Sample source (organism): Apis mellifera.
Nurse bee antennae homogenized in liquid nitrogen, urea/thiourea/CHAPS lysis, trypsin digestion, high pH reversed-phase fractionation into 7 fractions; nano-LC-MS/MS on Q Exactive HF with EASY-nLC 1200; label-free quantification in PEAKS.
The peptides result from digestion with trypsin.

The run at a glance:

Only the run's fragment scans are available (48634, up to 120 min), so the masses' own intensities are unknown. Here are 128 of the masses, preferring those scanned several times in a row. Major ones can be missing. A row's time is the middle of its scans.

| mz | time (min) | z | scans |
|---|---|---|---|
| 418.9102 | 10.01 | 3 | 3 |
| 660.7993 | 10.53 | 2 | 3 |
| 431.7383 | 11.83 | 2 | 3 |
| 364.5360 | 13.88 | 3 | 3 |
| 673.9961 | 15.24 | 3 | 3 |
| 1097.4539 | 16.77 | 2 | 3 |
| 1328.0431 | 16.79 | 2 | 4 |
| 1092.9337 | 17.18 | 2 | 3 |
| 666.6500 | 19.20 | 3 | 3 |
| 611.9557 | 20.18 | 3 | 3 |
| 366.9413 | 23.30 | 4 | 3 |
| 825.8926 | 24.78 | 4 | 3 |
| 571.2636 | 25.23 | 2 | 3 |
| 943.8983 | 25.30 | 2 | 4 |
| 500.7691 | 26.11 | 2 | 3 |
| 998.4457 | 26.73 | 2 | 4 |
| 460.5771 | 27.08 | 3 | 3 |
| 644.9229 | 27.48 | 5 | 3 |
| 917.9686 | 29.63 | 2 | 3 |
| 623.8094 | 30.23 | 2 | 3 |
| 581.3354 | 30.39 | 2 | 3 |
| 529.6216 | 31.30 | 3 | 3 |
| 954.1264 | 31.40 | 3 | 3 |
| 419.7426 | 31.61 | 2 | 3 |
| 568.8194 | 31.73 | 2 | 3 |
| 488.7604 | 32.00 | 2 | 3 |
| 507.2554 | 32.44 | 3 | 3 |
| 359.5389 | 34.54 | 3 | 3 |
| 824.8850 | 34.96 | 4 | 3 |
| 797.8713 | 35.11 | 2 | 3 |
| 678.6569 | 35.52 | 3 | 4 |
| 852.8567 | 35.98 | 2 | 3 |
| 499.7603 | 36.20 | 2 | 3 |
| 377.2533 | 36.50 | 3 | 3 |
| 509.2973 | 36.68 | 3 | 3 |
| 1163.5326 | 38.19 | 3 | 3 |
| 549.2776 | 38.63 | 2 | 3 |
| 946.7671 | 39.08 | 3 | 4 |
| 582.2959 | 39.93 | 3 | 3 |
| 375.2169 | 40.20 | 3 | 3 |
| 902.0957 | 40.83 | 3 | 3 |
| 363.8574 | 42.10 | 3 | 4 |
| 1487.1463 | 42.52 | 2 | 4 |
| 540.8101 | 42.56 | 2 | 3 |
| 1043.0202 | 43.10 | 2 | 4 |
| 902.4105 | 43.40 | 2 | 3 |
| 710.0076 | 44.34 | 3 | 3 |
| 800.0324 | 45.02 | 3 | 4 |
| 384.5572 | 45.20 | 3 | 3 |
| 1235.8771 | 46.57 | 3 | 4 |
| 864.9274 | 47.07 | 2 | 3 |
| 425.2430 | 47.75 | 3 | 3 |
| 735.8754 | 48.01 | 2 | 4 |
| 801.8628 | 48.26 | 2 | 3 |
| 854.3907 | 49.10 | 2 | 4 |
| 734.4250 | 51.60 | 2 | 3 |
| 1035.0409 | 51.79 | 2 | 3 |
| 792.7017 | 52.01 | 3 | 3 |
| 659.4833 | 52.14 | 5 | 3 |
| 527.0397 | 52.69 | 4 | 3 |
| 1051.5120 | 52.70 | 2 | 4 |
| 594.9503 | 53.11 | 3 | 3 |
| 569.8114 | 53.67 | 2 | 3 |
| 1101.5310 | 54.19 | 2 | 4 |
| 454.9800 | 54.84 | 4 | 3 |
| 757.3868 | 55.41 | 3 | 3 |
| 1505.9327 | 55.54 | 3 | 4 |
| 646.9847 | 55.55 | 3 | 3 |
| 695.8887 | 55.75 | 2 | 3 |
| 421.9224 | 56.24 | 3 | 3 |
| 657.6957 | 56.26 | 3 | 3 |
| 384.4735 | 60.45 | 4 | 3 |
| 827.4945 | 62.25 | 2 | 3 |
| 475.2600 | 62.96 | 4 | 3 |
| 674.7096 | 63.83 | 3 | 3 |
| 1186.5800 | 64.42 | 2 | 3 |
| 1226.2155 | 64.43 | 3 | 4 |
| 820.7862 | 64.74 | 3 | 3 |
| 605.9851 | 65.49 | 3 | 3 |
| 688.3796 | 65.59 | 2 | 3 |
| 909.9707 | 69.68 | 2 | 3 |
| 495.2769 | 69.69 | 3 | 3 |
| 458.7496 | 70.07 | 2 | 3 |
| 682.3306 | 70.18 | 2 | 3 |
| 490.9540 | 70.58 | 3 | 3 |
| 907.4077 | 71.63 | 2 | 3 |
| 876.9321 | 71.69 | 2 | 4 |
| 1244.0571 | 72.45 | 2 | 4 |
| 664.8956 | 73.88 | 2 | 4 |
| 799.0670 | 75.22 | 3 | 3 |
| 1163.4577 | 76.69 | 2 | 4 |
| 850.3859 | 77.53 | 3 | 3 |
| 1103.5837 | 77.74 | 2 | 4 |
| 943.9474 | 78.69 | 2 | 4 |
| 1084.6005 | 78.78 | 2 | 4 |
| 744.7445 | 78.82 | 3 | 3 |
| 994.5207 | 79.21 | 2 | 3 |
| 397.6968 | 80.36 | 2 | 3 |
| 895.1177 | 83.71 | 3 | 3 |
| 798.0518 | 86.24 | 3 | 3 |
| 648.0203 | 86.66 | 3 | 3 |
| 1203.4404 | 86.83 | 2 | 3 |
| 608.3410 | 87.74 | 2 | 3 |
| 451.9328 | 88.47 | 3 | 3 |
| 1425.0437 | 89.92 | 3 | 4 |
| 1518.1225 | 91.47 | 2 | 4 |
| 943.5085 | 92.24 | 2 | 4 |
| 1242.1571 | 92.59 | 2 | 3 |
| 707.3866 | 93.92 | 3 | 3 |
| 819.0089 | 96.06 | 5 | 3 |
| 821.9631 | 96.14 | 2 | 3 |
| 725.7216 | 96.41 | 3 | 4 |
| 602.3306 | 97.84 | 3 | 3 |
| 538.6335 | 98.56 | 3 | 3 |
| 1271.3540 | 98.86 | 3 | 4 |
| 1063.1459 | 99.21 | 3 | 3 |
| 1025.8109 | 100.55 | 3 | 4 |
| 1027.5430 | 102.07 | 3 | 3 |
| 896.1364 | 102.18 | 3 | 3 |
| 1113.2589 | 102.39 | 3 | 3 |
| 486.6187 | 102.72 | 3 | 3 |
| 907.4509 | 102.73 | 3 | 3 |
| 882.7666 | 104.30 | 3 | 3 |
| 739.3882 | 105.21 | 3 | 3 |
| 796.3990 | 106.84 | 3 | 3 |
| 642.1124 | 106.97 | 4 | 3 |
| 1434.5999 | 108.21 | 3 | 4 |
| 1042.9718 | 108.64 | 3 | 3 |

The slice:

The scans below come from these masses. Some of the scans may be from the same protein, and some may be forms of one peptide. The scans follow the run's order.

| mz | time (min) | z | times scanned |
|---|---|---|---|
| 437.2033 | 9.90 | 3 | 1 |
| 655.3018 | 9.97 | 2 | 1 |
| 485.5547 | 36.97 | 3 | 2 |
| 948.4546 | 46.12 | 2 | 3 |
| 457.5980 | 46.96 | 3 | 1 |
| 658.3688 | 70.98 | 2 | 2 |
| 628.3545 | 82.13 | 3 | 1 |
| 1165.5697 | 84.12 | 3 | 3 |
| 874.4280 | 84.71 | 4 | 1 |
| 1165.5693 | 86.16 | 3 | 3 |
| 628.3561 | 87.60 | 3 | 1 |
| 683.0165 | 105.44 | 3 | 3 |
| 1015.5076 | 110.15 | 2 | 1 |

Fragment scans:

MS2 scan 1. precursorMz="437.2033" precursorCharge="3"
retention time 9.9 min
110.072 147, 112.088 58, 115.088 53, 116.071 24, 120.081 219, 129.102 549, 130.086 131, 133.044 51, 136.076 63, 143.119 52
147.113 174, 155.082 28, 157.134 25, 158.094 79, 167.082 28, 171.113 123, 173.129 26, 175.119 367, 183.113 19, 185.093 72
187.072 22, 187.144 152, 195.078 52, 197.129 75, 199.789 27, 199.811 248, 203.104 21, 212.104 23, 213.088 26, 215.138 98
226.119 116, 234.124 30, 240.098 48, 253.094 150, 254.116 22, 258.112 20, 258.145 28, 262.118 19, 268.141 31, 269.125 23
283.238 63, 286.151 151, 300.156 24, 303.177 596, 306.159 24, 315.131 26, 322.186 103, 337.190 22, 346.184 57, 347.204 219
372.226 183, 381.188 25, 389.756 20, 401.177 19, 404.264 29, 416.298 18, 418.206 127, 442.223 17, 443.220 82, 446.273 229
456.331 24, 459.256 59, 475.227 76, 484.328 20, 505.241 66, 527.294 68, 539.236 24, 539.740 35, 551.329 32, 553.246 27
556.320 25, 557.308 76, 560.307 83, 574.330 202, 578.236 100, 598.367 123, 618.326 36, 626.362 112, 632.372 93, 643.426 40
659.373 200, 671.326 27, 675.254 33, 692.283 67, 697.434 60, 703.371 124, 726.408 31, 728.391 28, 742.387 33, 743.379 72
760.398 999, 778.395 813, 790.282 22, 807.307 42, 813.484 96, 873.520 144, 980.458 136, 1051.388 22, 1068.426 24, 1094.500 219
Fragment assignments: y1 +R = 175.119, y2 +Q = 303.177, y3 +D = 418.206, y4 +C(+57.02) = 578.236, y5 +N = 692.283, y6 +D = 807.307, y8 +NF = 1068.426, b5 = 618.326, y1-NH3 = 158.094, y2-NH3 = 286.151, y3-NH3 = 401.177, y5-NH3 = 675.254, y6-NH3 = 790.282, y8-NH3 = 1051.388, immonium R-NH3 = 112.088, immonium F = 120.081, immonium C(cam) = 133.044
Match: IKNFDNC(+57.02)DQR - 99%

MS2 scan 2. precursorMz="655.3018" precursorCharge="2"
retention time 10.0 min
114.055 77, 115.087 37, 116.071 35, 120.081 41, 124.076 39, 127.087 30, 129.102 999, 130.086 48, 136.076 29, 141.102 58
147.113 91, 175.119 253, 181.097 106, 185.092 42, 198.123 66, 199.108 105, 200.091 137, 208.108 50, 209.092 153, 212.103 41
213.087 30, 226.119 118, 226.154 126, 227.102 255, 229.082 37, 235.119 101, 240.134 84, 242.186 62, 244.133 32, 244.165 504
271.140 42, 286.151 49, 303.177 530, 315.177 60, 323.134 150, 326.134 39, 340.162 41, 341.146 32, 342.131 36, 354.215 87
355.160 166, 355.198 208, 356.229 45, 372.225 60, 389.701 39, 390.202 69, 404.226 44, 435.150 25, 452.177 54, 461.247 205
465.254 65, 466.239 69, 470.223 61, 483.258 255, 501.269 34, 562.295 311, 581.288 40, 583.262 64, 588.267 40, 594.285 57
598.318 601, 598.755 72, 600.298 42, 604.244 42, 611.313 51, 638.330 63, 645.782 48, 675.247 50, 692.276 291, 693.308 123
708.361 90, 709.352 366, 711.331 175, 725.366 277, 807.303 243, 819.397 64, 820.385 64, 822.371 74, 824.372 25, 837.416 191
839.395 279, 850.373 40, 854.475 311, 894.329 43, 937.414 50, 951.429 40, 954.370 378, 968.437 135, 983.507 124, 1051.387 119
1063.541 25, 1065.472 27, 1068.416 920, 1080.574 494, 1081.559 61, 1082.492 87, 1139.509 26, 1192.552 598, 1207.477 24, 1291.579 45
Same neutral mass as scan 1, in a different charge state and at about the same time. Shared peaks include scan 1's y1, y2, y5, y6 and y8.
Fragment assignments: y1 +R = 175.119, y2 +Q = 303.177, y5 +NC(+57.02)D = 692.276, y6 +D = 807.303, y7 +F = 954.370, y8 +N = 1068.416, y9 2+ +K = 598.755, b2 +IK = 242.186, b3 +N = 356.229, y2-NH3 = 286.151, y5-NH3 = 675.247, y8-NH3 = 1051.387, immonium F = 120.081
Match: IKNFDNC(+57.02)DQR - 99%

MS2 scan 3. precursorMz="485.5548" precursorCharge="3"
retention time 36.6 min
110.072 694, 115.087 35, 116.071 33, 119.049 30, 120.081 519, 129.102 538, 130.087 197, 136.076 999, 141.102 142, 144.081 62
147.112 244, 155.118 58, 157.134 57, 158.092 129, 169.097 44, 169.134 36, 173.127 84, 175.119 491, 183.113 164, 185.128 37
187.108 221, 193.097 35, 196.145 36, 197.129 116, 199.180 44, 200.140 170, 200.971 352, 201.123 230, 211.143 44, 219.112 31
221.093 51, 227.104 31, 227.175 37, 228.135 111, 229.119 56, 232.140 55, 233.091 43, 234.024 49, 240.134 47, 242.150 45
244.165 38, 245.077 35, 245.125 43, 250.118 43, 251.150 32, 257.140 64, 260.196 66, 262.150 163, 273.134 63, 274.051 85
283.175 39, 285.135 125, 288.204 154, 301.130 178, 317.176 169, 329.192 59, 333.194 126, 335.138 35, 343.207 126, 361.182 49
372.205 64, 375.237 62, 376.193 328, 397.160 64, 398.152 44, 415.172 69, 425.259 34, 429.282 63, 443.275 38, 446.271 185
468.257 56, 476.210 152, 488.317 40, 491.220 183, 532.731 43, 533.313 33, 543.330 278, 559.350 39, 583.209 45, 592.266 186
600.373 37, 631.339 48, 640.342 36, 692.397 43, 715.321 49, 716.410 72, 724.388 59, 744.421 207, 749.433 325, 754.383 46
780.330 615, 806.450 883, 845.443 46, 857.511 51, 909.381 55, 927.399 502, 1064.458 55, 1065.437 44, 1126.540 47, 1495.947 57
Fragment assignments: y1 +R = 175.119, y2 +S = 262.150, y3 +N = 376.193, y4 +D = 491.220, y5 +T = 592.266, y7 +GM = 780.330, y8 +F = 927.399, y9 +H = 1064.458, y9 2+ = 532.731, b2 +IN = 228.135, y1-NH3 = 158.092, y2-NH3 = 245.125, y8-H2O = 909.381, b6-NH3 = 715.321, a2 = 200.140, internal NYH = 415.172, immonium H = 110.072, immonium F = 120.081, immonium Y = 136.076
Match: INYHFGMTDNSR - 99%

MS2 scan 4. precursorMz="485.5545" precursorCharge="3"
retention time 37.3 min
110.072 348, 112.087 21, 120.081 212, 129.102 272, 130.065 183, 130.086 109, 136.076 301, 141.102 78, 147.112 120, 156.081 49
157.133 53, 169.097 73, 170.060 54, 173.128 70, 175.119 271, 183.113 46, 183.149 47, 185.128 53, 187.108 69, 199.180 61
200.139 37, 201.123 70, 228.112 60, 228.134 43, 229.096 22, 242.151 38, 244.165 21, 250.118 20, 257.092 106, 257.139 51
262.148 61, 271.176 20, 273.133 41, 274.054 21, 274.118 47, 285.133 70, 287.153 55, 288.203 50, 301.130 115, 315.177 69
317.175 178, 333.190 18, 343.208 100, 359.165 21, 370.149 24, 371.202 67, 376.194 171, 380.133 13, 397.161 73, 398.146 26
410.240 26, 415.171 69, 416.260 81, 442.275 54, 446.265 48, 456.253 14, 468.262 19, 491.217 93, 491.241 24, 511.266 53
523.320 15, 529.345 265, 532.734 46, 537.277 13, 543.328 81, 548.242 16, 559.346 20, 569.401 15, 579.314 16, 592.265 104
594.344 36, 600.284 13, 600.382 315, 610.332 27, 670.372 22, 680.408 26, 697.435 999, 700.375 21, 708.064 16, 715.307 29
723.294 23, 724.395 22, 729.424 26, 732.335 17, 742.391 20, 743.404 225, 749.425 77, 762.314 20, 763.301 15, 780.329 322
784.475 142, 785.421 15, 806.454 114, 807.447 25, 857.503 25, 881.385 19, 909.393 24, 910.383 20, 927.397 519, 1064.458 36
Same precursor as scan 3. The peaks in common include scan 3's y2, y3, y4, y5, y7, y8, y9 and y9 2+.
Fragment assignments: y1 +R = 175.119, y2 +S = 262.148, y3 +N = 376.194, y4 +D = 491.217, y5 +T = 592.265, y7 +GM = 780.329, y8 +F = 927.397, y9 +H = 1064.458, y9 2+ = 532.734, b2 +IN = 228.134, y3-NH3 = 359.165, y7-H2O = 762.314, y7-NH3 = 763.301, y8-H2O = 909.393, a2 = 200.139, internal NYH = 415.171, immonium H = 110.072, immonium R-NH3 = 112.087, immonium F = 120.081, immonium Y = 136.076
Match: INYHFGMTDNSR - 99%

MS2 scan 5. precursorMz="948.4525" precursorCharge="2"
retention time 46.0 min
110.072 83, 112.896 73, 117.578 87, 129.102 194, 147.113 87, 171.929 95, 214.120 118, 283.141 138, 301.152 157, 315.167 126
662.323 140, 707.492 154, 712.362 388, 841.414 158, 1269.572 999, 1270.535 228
Fragment assignments: y1 +K = 147.113, y7 = 841.414, y11 = 1269.572, b2 +VN = 214.120, b3 +S = 301.152, y1-H2O = 129.102, b3-H2O = 283.141, internal SVQ = 315.167
Match: VNSVQVPTDDEPYASFK - 90%

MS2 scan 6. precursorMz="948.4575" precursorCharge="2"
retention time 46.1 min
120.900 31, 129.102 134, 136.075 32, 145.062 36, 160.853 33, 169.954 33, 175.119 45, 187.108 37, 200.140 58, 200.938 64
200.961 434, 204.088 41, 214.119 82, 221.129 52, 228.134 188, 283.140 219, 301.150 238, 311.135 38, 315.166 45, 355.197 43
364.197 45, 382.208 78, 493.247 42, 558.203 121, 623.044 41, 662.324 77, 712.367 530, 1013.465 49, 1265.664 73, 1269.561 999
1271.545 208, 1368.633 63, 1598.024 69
Same precursor as scan 5 and at about the same time. Recurring here: scan 5's b2, b3 and y11.
Fragment assignments: y6 = 712.367, y11 = 1269.561, y12 +V = 1368.633, b2 +VN = 214.119, b3 +S = 301.150, y1-H2O = 129.102, b3-H2O = 283.140, b4-H2O = 382.208, internal SV = 187.108, internal VQ-CO = 200.140, internal VQ = 228.134, internal SVQ = 315.166, internal PTDDE = 558.203, immonium Y = 136.075
Match: VNSVQVPTDDEPYASFK - 90%

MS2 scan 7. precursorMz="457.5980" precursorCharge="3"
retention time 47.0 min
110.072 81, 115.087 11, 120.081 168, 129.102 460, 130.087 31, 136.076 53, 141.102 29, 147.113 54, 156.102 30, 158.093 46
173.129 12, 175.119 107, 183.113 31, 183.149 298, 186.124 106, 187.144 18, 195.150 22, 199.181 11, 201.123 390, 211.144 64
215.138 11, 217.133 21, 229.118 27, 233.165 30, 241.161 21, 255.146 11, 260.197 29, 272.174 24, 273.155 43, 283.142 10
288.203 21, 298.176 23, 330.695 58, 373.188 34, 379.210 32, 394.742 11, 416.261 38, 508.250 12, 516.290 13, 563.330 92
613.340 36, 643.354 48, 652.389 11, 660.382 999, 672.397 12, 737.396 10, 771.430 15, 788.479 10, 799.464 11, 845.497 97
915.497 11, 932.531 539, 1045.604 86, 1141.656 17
Fragment assignments: y1 +R = 175.119, y2 +I = 288.203, y3 +Q = 416.261, y4 +F = 563.330, y5 +P = 660.382, y5 2+ = 330.695, y6 +K = 788.479, y6 2+ = 394.742, y7 +G = 845.497, y8 +S = 932.531, b2 +DL = 229.118, y1-NH3 = 158.093, y5-NH3 = 643.354, y8-NH3 = 915.497, a2 = 201.123, a3 = 298.176, internal LP-CO = 183.149, internal GK = 186.124, internal LP = 211.144, internal SGK-H2O = 255.146, internal SGK = 273.155, internal PFQ = 373.188, immonium F = 120.081
Match: DLPISGKPFQIR - 99%

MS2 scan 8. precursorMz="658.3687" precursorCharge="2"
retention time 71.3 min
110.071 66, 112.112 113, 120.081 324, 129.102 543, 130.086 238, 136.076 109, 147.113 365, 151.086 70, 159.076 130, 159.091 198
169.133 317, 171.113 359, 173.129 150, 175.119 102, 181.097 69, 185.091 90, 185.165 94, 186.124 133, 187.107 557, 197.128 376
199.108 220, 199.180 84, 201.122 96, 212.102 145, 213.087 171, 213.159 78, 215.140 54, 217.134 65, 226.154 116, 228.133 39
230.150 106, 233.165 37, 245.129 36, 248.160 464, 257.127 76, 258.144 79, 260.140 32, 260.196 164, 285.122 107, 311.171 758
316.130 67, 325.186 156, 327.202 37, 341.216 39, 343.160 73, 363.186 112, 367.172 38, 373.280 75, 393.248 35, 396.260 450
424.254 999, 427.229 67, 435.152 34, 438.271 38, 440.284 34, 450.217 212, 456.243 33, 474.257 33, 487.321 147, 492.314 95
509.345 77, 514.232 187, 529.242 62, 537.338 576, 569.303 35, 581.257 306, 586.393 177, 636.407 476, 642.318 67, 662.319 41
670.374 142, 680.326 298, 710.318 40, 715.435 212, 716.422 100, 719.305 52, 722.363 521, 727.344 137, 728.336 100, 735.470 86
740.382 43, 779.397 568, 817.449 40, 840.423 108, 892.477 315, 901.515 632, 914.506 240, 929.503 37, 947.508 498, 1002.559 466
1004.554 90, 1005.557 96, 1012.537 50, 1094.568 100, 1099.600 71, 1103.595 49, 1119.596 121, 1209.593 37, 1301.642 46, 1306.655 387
Fragment assignments: y1 +K = 147.113, y2 +L = 260.196, y3 +I = 373.280, y4 +N = 487.321, y5 +V = 586.393, y6 +E = 715.435, y7 +W = 901.515, y8 +T = 1002.559, y9 +P = 1099.600, b6 = 728.336, y1-H2O = 129.102, y1-NH3 = 130.086, b6-H2O = 710.318, a2 = 187.107, immonium W = 159.091
Match: DVPTWEVNILK picked at isotope +2 - 90%

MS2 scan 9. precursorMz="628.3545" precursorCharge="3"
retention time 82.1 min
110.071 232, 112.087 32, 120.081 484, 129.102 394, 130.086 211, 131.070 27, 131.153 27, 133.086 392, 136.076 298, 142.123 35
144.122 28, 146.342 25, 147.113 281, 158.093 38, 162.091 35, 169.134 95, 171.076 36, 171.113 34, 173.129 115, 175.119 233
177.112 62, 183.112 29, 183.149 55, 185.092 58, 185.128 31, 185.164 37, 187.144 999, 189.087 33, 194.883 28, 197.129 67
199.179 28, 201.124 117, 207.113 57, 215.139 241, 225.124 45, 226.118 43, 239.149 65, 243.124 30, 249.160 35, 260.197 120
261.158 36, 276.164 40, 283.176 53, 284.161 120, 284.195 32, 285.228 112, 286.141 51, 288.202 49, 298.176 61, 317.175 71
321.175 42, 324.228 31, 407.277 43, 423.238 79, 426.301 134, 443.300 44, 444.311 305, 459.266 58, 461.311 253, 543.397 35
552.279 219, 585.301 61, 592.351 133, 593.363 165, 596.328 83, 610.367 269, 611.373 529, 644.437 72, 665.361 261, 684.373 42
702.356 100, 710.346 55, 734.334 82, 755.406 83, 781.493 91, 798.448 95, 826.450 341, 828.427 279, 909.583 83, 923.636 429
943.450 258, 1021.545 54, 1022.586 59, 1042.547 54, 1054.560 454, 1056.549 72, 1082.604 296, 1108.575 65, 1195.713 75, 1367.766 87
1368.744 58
Fragment assignments: y1 +K = 147.113, y2 +I = 260.197, y3 2+ +L = 187.144, y5 +GI = 543.397, y6 +T = 644.437, y7 +H = 781.493, y10 +SDV = 1082.604, y11 +L = 1195.713, y13 +GD = 1367.766, y13 2+ = 684.373, b2 +TL = 215.139, y1-H2O = 129.102, y1-NH3 = 130.086, y16-NH3 2+ = 826.450, b2-H2O = 197.129, b3-H2O = 298.176, internal GIL = 284.195, internal LGD = 286.141, immonium H = 110.071
Match: TLTSLGDLSDVHTGILIK - 99%

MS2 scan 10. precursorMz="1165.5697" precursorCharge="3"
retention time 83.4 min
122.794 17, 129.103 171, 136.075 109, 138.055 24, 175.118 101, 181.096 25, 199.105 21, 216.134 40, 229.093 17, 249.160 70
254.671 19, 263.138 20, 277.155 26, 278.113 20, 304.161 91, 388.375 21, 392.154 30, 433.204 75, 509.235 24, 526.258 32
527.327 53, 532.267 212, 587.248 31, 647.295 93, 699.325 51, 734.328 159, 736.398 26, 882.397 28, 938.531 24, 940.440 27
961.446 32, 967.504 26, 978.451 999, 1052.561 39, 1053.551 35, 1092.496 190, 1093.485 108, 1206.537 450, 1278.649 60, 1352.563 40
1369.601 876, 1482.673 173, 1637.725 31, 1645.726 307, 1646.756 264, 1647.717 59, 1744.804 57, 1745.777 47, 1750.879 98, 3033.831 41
Fragment assignments: y1 +R = 175.118, y2 +E = 304.161, y3 +E = 433.204, y4 +V = 532.267, y5 +D = 647.295, y6 +S = 734.328, y8 +PF = 978.451, y9 +N = 1092.496, y10 +N = 1206.537, y11 +Y = 1369.601, y12 +I = 1482.673, y13 +Y = 1645.726, y14 +V = 1744.804, b5 = 527.327, b9 = 938.531, b10 +N = 1052.561, b12 +PE = 1278.649, b17 = 1750.879, y11-NH3 = 1352.563, b4-NH3 2+ = 199.105, internal SK = 216.134, internal NN = 229.093, internal YI-CO = 249.160, internal VY = 263.138, internal YI = 277.155, internal YN = 278.113, internal YNN = 392.154, internal PTVNN = 526.258, immonium Y = 136.075
Match: TSKPLPTVNNPESTGNLVYIYNNPFSDVEER - 99%

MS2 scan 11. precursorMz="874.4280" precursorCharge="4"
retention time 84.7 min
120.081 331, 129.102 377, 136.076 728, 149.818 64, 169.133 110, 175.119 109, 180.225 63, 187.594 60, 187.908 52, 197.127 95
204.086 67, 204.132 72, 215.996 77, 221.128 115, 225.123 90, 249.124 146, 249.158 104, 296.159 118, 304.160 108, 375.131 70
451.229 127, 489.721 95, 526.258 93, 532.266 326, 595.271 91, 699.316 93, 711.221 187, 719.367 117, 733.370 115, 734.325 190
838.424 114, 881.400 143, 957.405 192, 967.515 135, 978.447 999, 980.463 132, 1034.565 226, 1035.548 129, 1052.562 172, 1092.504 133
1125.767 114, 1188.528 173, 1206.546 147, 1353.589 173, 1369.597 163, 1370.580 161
The same neutral mass as scan 10, at another charge. Recurring here: that scan's y1, y2, y4, y6, y8, y9, y10 and y11.
Fragment assignments: y1 +R = 175.119, y2 +E = 304.160, y4 +VE = 532.266, y6 +SD = 734.325, y7 +F = 881.400, y8 +P = 978.447, y8 2+ = 489.721, y9 +N = 1092.504, y10 +N = 1206.546, y11 +Y = 1369.597, b10 = 1052.562, y10-H2O = 1188.528, y10-NH3 2+ = 595.271, b10-H2O = 1034.565, b10-NH3 = 1035.548, internal PTVNN = 526.258, immonium F = 120.081, immonium Y = 136.076
Match: TSKPLPTVNNPESTGNLVYIYNNPFSDVEER - 90%

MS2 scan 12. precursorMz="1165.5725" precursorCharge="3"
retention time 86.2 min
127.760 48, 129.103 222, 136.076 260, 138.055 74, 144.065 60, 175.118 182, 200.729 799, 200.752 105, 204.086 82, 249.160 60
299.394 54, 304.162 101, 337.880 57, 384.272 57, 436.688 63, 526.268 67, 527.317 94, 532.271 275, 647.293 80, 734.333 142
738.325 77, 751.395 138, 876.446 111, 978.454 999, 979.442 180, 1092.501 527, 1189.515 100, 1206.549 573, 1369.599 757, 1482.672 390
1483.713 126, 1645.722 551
The same precursor as scan 10, but 3 min later. The peaks in common include that scan's y5, y6, y8, y9, y10, y11, y12 and y13.
Fragment assignments: y1 +R = 175.118, y2 +E = 304.162, y4 +VE = 532.271, y5 +D = 647.293, y6 +S = 734.333, y8 +PF = 978.454, y9 +N = 1092.501, y10 +N = 1206.549, y11 +Y = 1369.599, y12 +I = 1482.672, y13 +Y = 1645.722, b5 = 527.317, y10-NH3 = 1189.515, immonium Y = 136.076
Match: TSKPLPTVNNPESTGNLVYIYNNPFSDVEER - 90%

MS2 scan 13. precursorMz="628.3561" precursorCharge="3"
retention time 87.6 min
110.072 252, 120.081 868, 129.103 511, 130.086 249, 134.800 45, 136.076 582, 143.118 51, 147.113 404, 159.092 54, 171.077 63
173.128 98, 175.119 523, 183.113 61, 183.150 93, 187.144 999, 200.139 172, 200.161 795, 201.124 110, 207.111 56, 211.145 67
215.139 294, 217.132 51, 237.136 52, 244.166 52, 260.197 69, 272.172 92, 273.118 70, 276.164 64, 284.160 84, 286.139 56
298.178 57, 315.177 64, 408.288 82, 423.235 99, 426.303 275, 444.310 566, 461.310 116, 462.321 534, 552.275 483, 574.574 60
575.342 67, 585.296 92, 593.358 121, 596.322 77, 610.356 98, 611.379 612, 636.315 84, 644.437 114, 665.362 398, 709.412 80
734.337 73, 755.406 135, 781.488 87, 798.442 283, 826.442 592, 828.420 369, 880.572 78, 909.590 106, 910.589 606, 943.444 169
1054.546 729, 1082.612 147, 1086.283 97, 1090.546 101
The same precursor as scan 9, but 5 min later. The peaks in common include that scan's b2, y1, y2, y3 2+, y6, y7 and y10.
Fragment assignments: y1 +K = 147.113, y2 +I = 260.197, y3 2+ +L = 187.144, y6 +TGI = 644.437, y7 +H = 781.488, y8 +V = 880.572, y10 +SD = 1082.612, b2 +TL = 215.139, y1-H2O = 129.103, y1-NH3 = 130.086, y16-NH3 2+ = 826.442, b3-H2O = 298.178, internal LGD = 286.139, immonium H = 110.072
Match: TLTSLGDLSDVHTGILIK - 90%

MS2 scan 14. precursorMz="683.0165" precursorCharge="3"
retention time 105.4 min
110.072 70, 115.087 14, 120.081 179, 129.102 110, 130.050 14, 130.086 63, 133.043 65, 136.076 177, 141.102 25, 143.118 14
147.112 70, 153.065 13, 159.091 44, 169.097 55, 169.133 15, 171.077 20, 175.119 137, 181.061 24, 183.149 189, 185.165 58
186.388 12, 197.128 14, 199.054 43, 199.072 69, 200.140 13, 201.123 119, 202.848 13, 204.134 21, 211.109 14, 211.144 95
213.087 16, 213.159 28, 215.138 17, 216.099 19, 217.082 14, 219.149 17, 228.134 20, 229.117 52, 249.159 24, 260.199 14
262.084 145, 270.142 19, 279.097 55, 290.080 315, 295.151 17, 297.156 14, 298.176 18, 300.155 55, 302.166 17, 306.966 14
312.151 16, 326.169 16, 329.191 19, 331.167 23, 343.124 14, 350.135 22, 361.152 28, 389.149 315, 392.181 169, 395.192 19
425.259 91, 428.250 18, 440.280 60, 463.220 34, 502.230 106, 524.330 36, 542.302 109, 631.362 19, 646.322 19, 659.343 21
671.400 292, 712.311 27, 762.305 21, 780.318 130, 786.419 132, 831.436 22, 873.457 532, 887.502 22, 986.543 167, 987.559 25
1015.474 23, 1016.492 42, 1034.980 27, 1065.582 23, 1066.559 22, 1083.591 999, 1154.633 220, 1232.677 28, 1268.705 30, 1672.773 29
Fragment assignments: y1 +R = 175.119, y3 +IH = 425.259, y4 +V = 524.330, y5 +F = 671.400, y6 +D = 786.419, y7 +S = 873.457, y8 +L = 986.543, y9 +P = 1083.591, y9 2+ = 542.302, y10 +A = 1154.633, b2 +C(+57.02)E = 290.080, b3 +V = 389.149, b4 +L = 502.230, b6 +YD = 780.318, y2-NH3 = 295.151, y9-H2O = 1065.582, y9-NH3 = 1066.559, b6-H2O = 762.305, a1 = 133.043, a2 = 262.084, a3 = 361.152, internal AP-CO = 141.102, internal AP = 169.097, internal PL-CO = 183.149, internal VL-CO = 185.165, internal LS = 201.123, internal EV-H2O = 211.109, internal PL = 211.144, internal VL = 213.159, internal EV = 229.117, internal YD = 279.097, internal PLS = 298.176, internal DIA = 300.155, internal SDF = 350.135, internal LYD = 392.181, internal YDIA = 463.220, internal PLSDFV = 659.343, immonium H = 110.072, immonium F = 120.081, immonium Y = 136.076
Match: C(+57.02)EVLYDIAPLSDFVIHR - 99%

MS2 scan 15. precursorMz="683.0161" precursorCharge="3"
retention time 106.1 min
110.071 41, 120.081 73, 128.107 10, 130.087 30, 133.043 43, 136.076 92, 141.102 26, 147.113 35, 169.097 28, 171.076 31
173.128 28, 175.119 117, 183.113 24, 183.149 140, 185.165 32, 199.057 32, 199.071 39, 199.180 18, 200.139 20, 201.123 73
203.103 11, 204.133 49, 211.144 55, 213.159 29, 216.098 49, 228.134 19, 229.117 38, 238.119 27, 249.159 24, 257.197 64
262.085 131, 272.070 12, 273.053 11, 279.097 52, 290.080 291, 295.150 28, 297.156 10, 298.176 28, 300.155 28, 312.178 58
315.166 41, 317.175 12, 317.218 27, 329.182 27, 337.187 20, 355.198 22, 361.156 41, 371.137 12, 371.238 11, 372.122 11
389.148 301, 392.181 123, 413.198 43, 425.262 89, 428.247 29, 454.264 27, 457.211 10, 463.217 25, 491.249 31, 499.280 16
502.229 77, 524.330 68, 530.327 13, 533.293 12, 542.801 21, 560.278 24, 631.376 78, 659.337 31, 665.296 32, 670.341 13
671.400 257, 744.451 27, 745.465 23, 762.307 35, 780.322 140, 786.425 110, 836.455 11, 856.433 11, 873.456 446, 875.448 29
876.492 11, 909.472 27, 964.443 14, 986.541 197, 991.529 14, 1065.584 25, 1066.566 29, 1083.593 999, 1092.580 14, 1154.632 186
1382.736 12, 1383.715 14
Same precursor as scan 14. Shared peaks include that scan's y3, y4, y5, y6, y7, y8, y9 and y10.
Fragment assignments: y1 +R = 175.119, y2 +H = 312.178, y3 +I = 425.262, y4 +V = 524.330, y5 +F = 671.400, y6 +D = 786.425, y7 +S = 873.456, y8 +L = 986.541, y9 +P = 1083.593, y10 +A = 1154.632, y12 +DI = 1382.736, b2 +C(+57.02)E = 290.080, b3 +V = 389.148, b4 +L = 502.229, b5 +Y = 665.296, b6 +D = 780.322, b8 +IA = 964.443, y2-NH3 = 295.150, y7-NH3 = 856.433, y9-H2O = 1065.584, y9-NH3 = 1066.566, y9-H2O 2+ = 533.293, b2-H2O = 272.070, b3-H2O = 371.137, b6-H2O = 762.307, a1 = 133.043, a2 = 262.085, a3 = 361.156, internal AP-CO = 141.102, internal AP = 169.097, internal PL-CO = 183.149, internal VL-CO = 185.165, internal PL = 211.144, internal VL = 213.159, internal EV = 229.117, internal YD = 279.097, internal PLS = 298.176, internal DIA = 300.155, internal LYD = 392.181, internal YDIA = 463.217, internal VLYD = 491.249, internal PLSDFV = 659.337, immonium H = 110.071, immonium F = 120.081, immonium Y = 136.076
Match: C(+57.02)EVLYDIAPLSDFVIHR - 99%
Likely interfering peptide: VTNIAPGTVVTDMITNVLGK, 3+, precursor 681.71. Ions: y1 = 147.113, b2 = 201.123, y2 = 204.133, b3 = 315.166, y3 = 317.218, b4 = 428.247, y5 = 530.327, y6 = 631.376

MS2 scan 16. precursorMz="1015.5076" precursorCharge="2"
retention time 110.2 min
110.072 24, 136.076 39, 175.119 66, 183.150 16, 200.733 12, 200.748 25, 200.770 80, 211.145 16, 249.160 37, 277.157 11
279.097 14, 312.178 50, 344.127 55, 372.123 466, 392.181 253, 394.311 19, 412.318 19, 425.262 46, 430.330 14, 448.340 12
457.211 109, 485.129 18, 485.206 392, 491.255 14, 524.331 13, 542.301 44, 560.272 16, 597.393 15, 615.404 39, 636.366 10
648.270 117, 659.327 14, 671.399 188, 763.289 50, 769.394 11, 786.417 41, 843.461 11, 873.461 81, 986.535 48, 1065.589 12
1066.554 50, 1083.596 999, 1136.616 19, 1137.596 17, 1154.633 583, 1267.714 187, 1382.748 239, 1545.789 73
Relative to scan 15, this peptide measures about 17.03 Da lighter. Recurring here: scan 15's y3, y4, y5, y7, y8, y9, y10 and y12. Shifted by that mass: that scan's b3 to 372.123, b4 to 485.206, b5 to 648.270.
Fragment assignments: y1 +R = 175.119, y2 +H = 312.178, y3 +I = 425.262, y4 +V = 524.331, y5 +F = 671.399, y7 +SD = 873.461, y8 +L = 986.535, y9 +P = 1083.596, y9 2+ = 542.301, y10 +A = 1154.633, y11 +I = 1267.714, y12 +D = 1382.748, b3 +C(+39.99)EV = 372.123, b4 +L = 485.206, b5 +Y = 648.270, y6-NH3 = 769.394, y9-H2O = 1065.589, y10-H2O = 1136.616, y10-NH3 = 1137.596, a3 = 344.127, a4 = 457.211, internal PL-CO = 183.150, internal PL = 211.145, internal LY-CO = 249.160, internal LY = 277.157, internal YD = 279.097, internal LYD = 392.181, internal PLSDF = 560.272, immonium H = 110.072, immonium Y = 136.076
Match: C(+39.99)EVLYDIAPLSDFVIHR - 70%

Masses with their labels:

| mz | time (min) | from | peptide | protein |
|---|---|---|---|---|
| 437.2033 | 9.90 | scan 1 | IKNFDNC(+57.02)DQR | Vg |
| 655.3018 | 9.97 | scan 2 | IKNFDNC(+57.02)DQR | Vg |
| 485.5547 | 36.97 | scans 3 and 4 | INYHFGMTDNSR | Vg |
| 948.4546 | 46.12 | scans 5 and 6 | VNSVQVPTDDEPYASFK | Vg |
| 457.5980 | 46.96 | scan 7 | DLPISGKPFQIR | Vg |
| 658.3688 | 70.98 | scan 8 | DVPTWEVNILK picked at isotope +2 | Vg |
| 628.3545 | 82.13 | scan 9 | TLTSLGDLSDVHTGILIK | Vg |
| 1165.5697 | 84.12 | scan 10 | TSKPLPTVNNPESTGNLVYIYNNPFSDVEER | a variant or close relative of Vg |
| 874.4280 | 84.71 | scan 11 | TSKPLPTVNNPESTGNLVYIYNNPFSDVEER | a variant or close relative of Vg |
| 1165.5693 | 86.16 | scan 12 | TSKPLPTVNNPESTGNLVYIYNNPFSDVEER | a variant or close relative of Vg |
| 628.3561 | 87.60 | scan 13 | TLTSLGDLSDVHTGILIK | Vg |
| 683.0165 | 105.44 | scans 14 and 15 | C(+57.02)EVLYDIAPLSDFVIHR | Vg |
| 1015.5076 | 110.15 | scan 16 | C(+39.99)EVLYDIAPLSDFVIHR (uncertain) | Vg, if the peptide is right |

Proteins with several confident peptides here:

- Scans 1, 2, 3, 4, 5, 6, 7, 8, 9, 10, 11, 12, 13, 14 and 15: 8 peptides of Vitellogenin (Vg, Q868N5) or of its close relatives. Scan 16 may belong here too.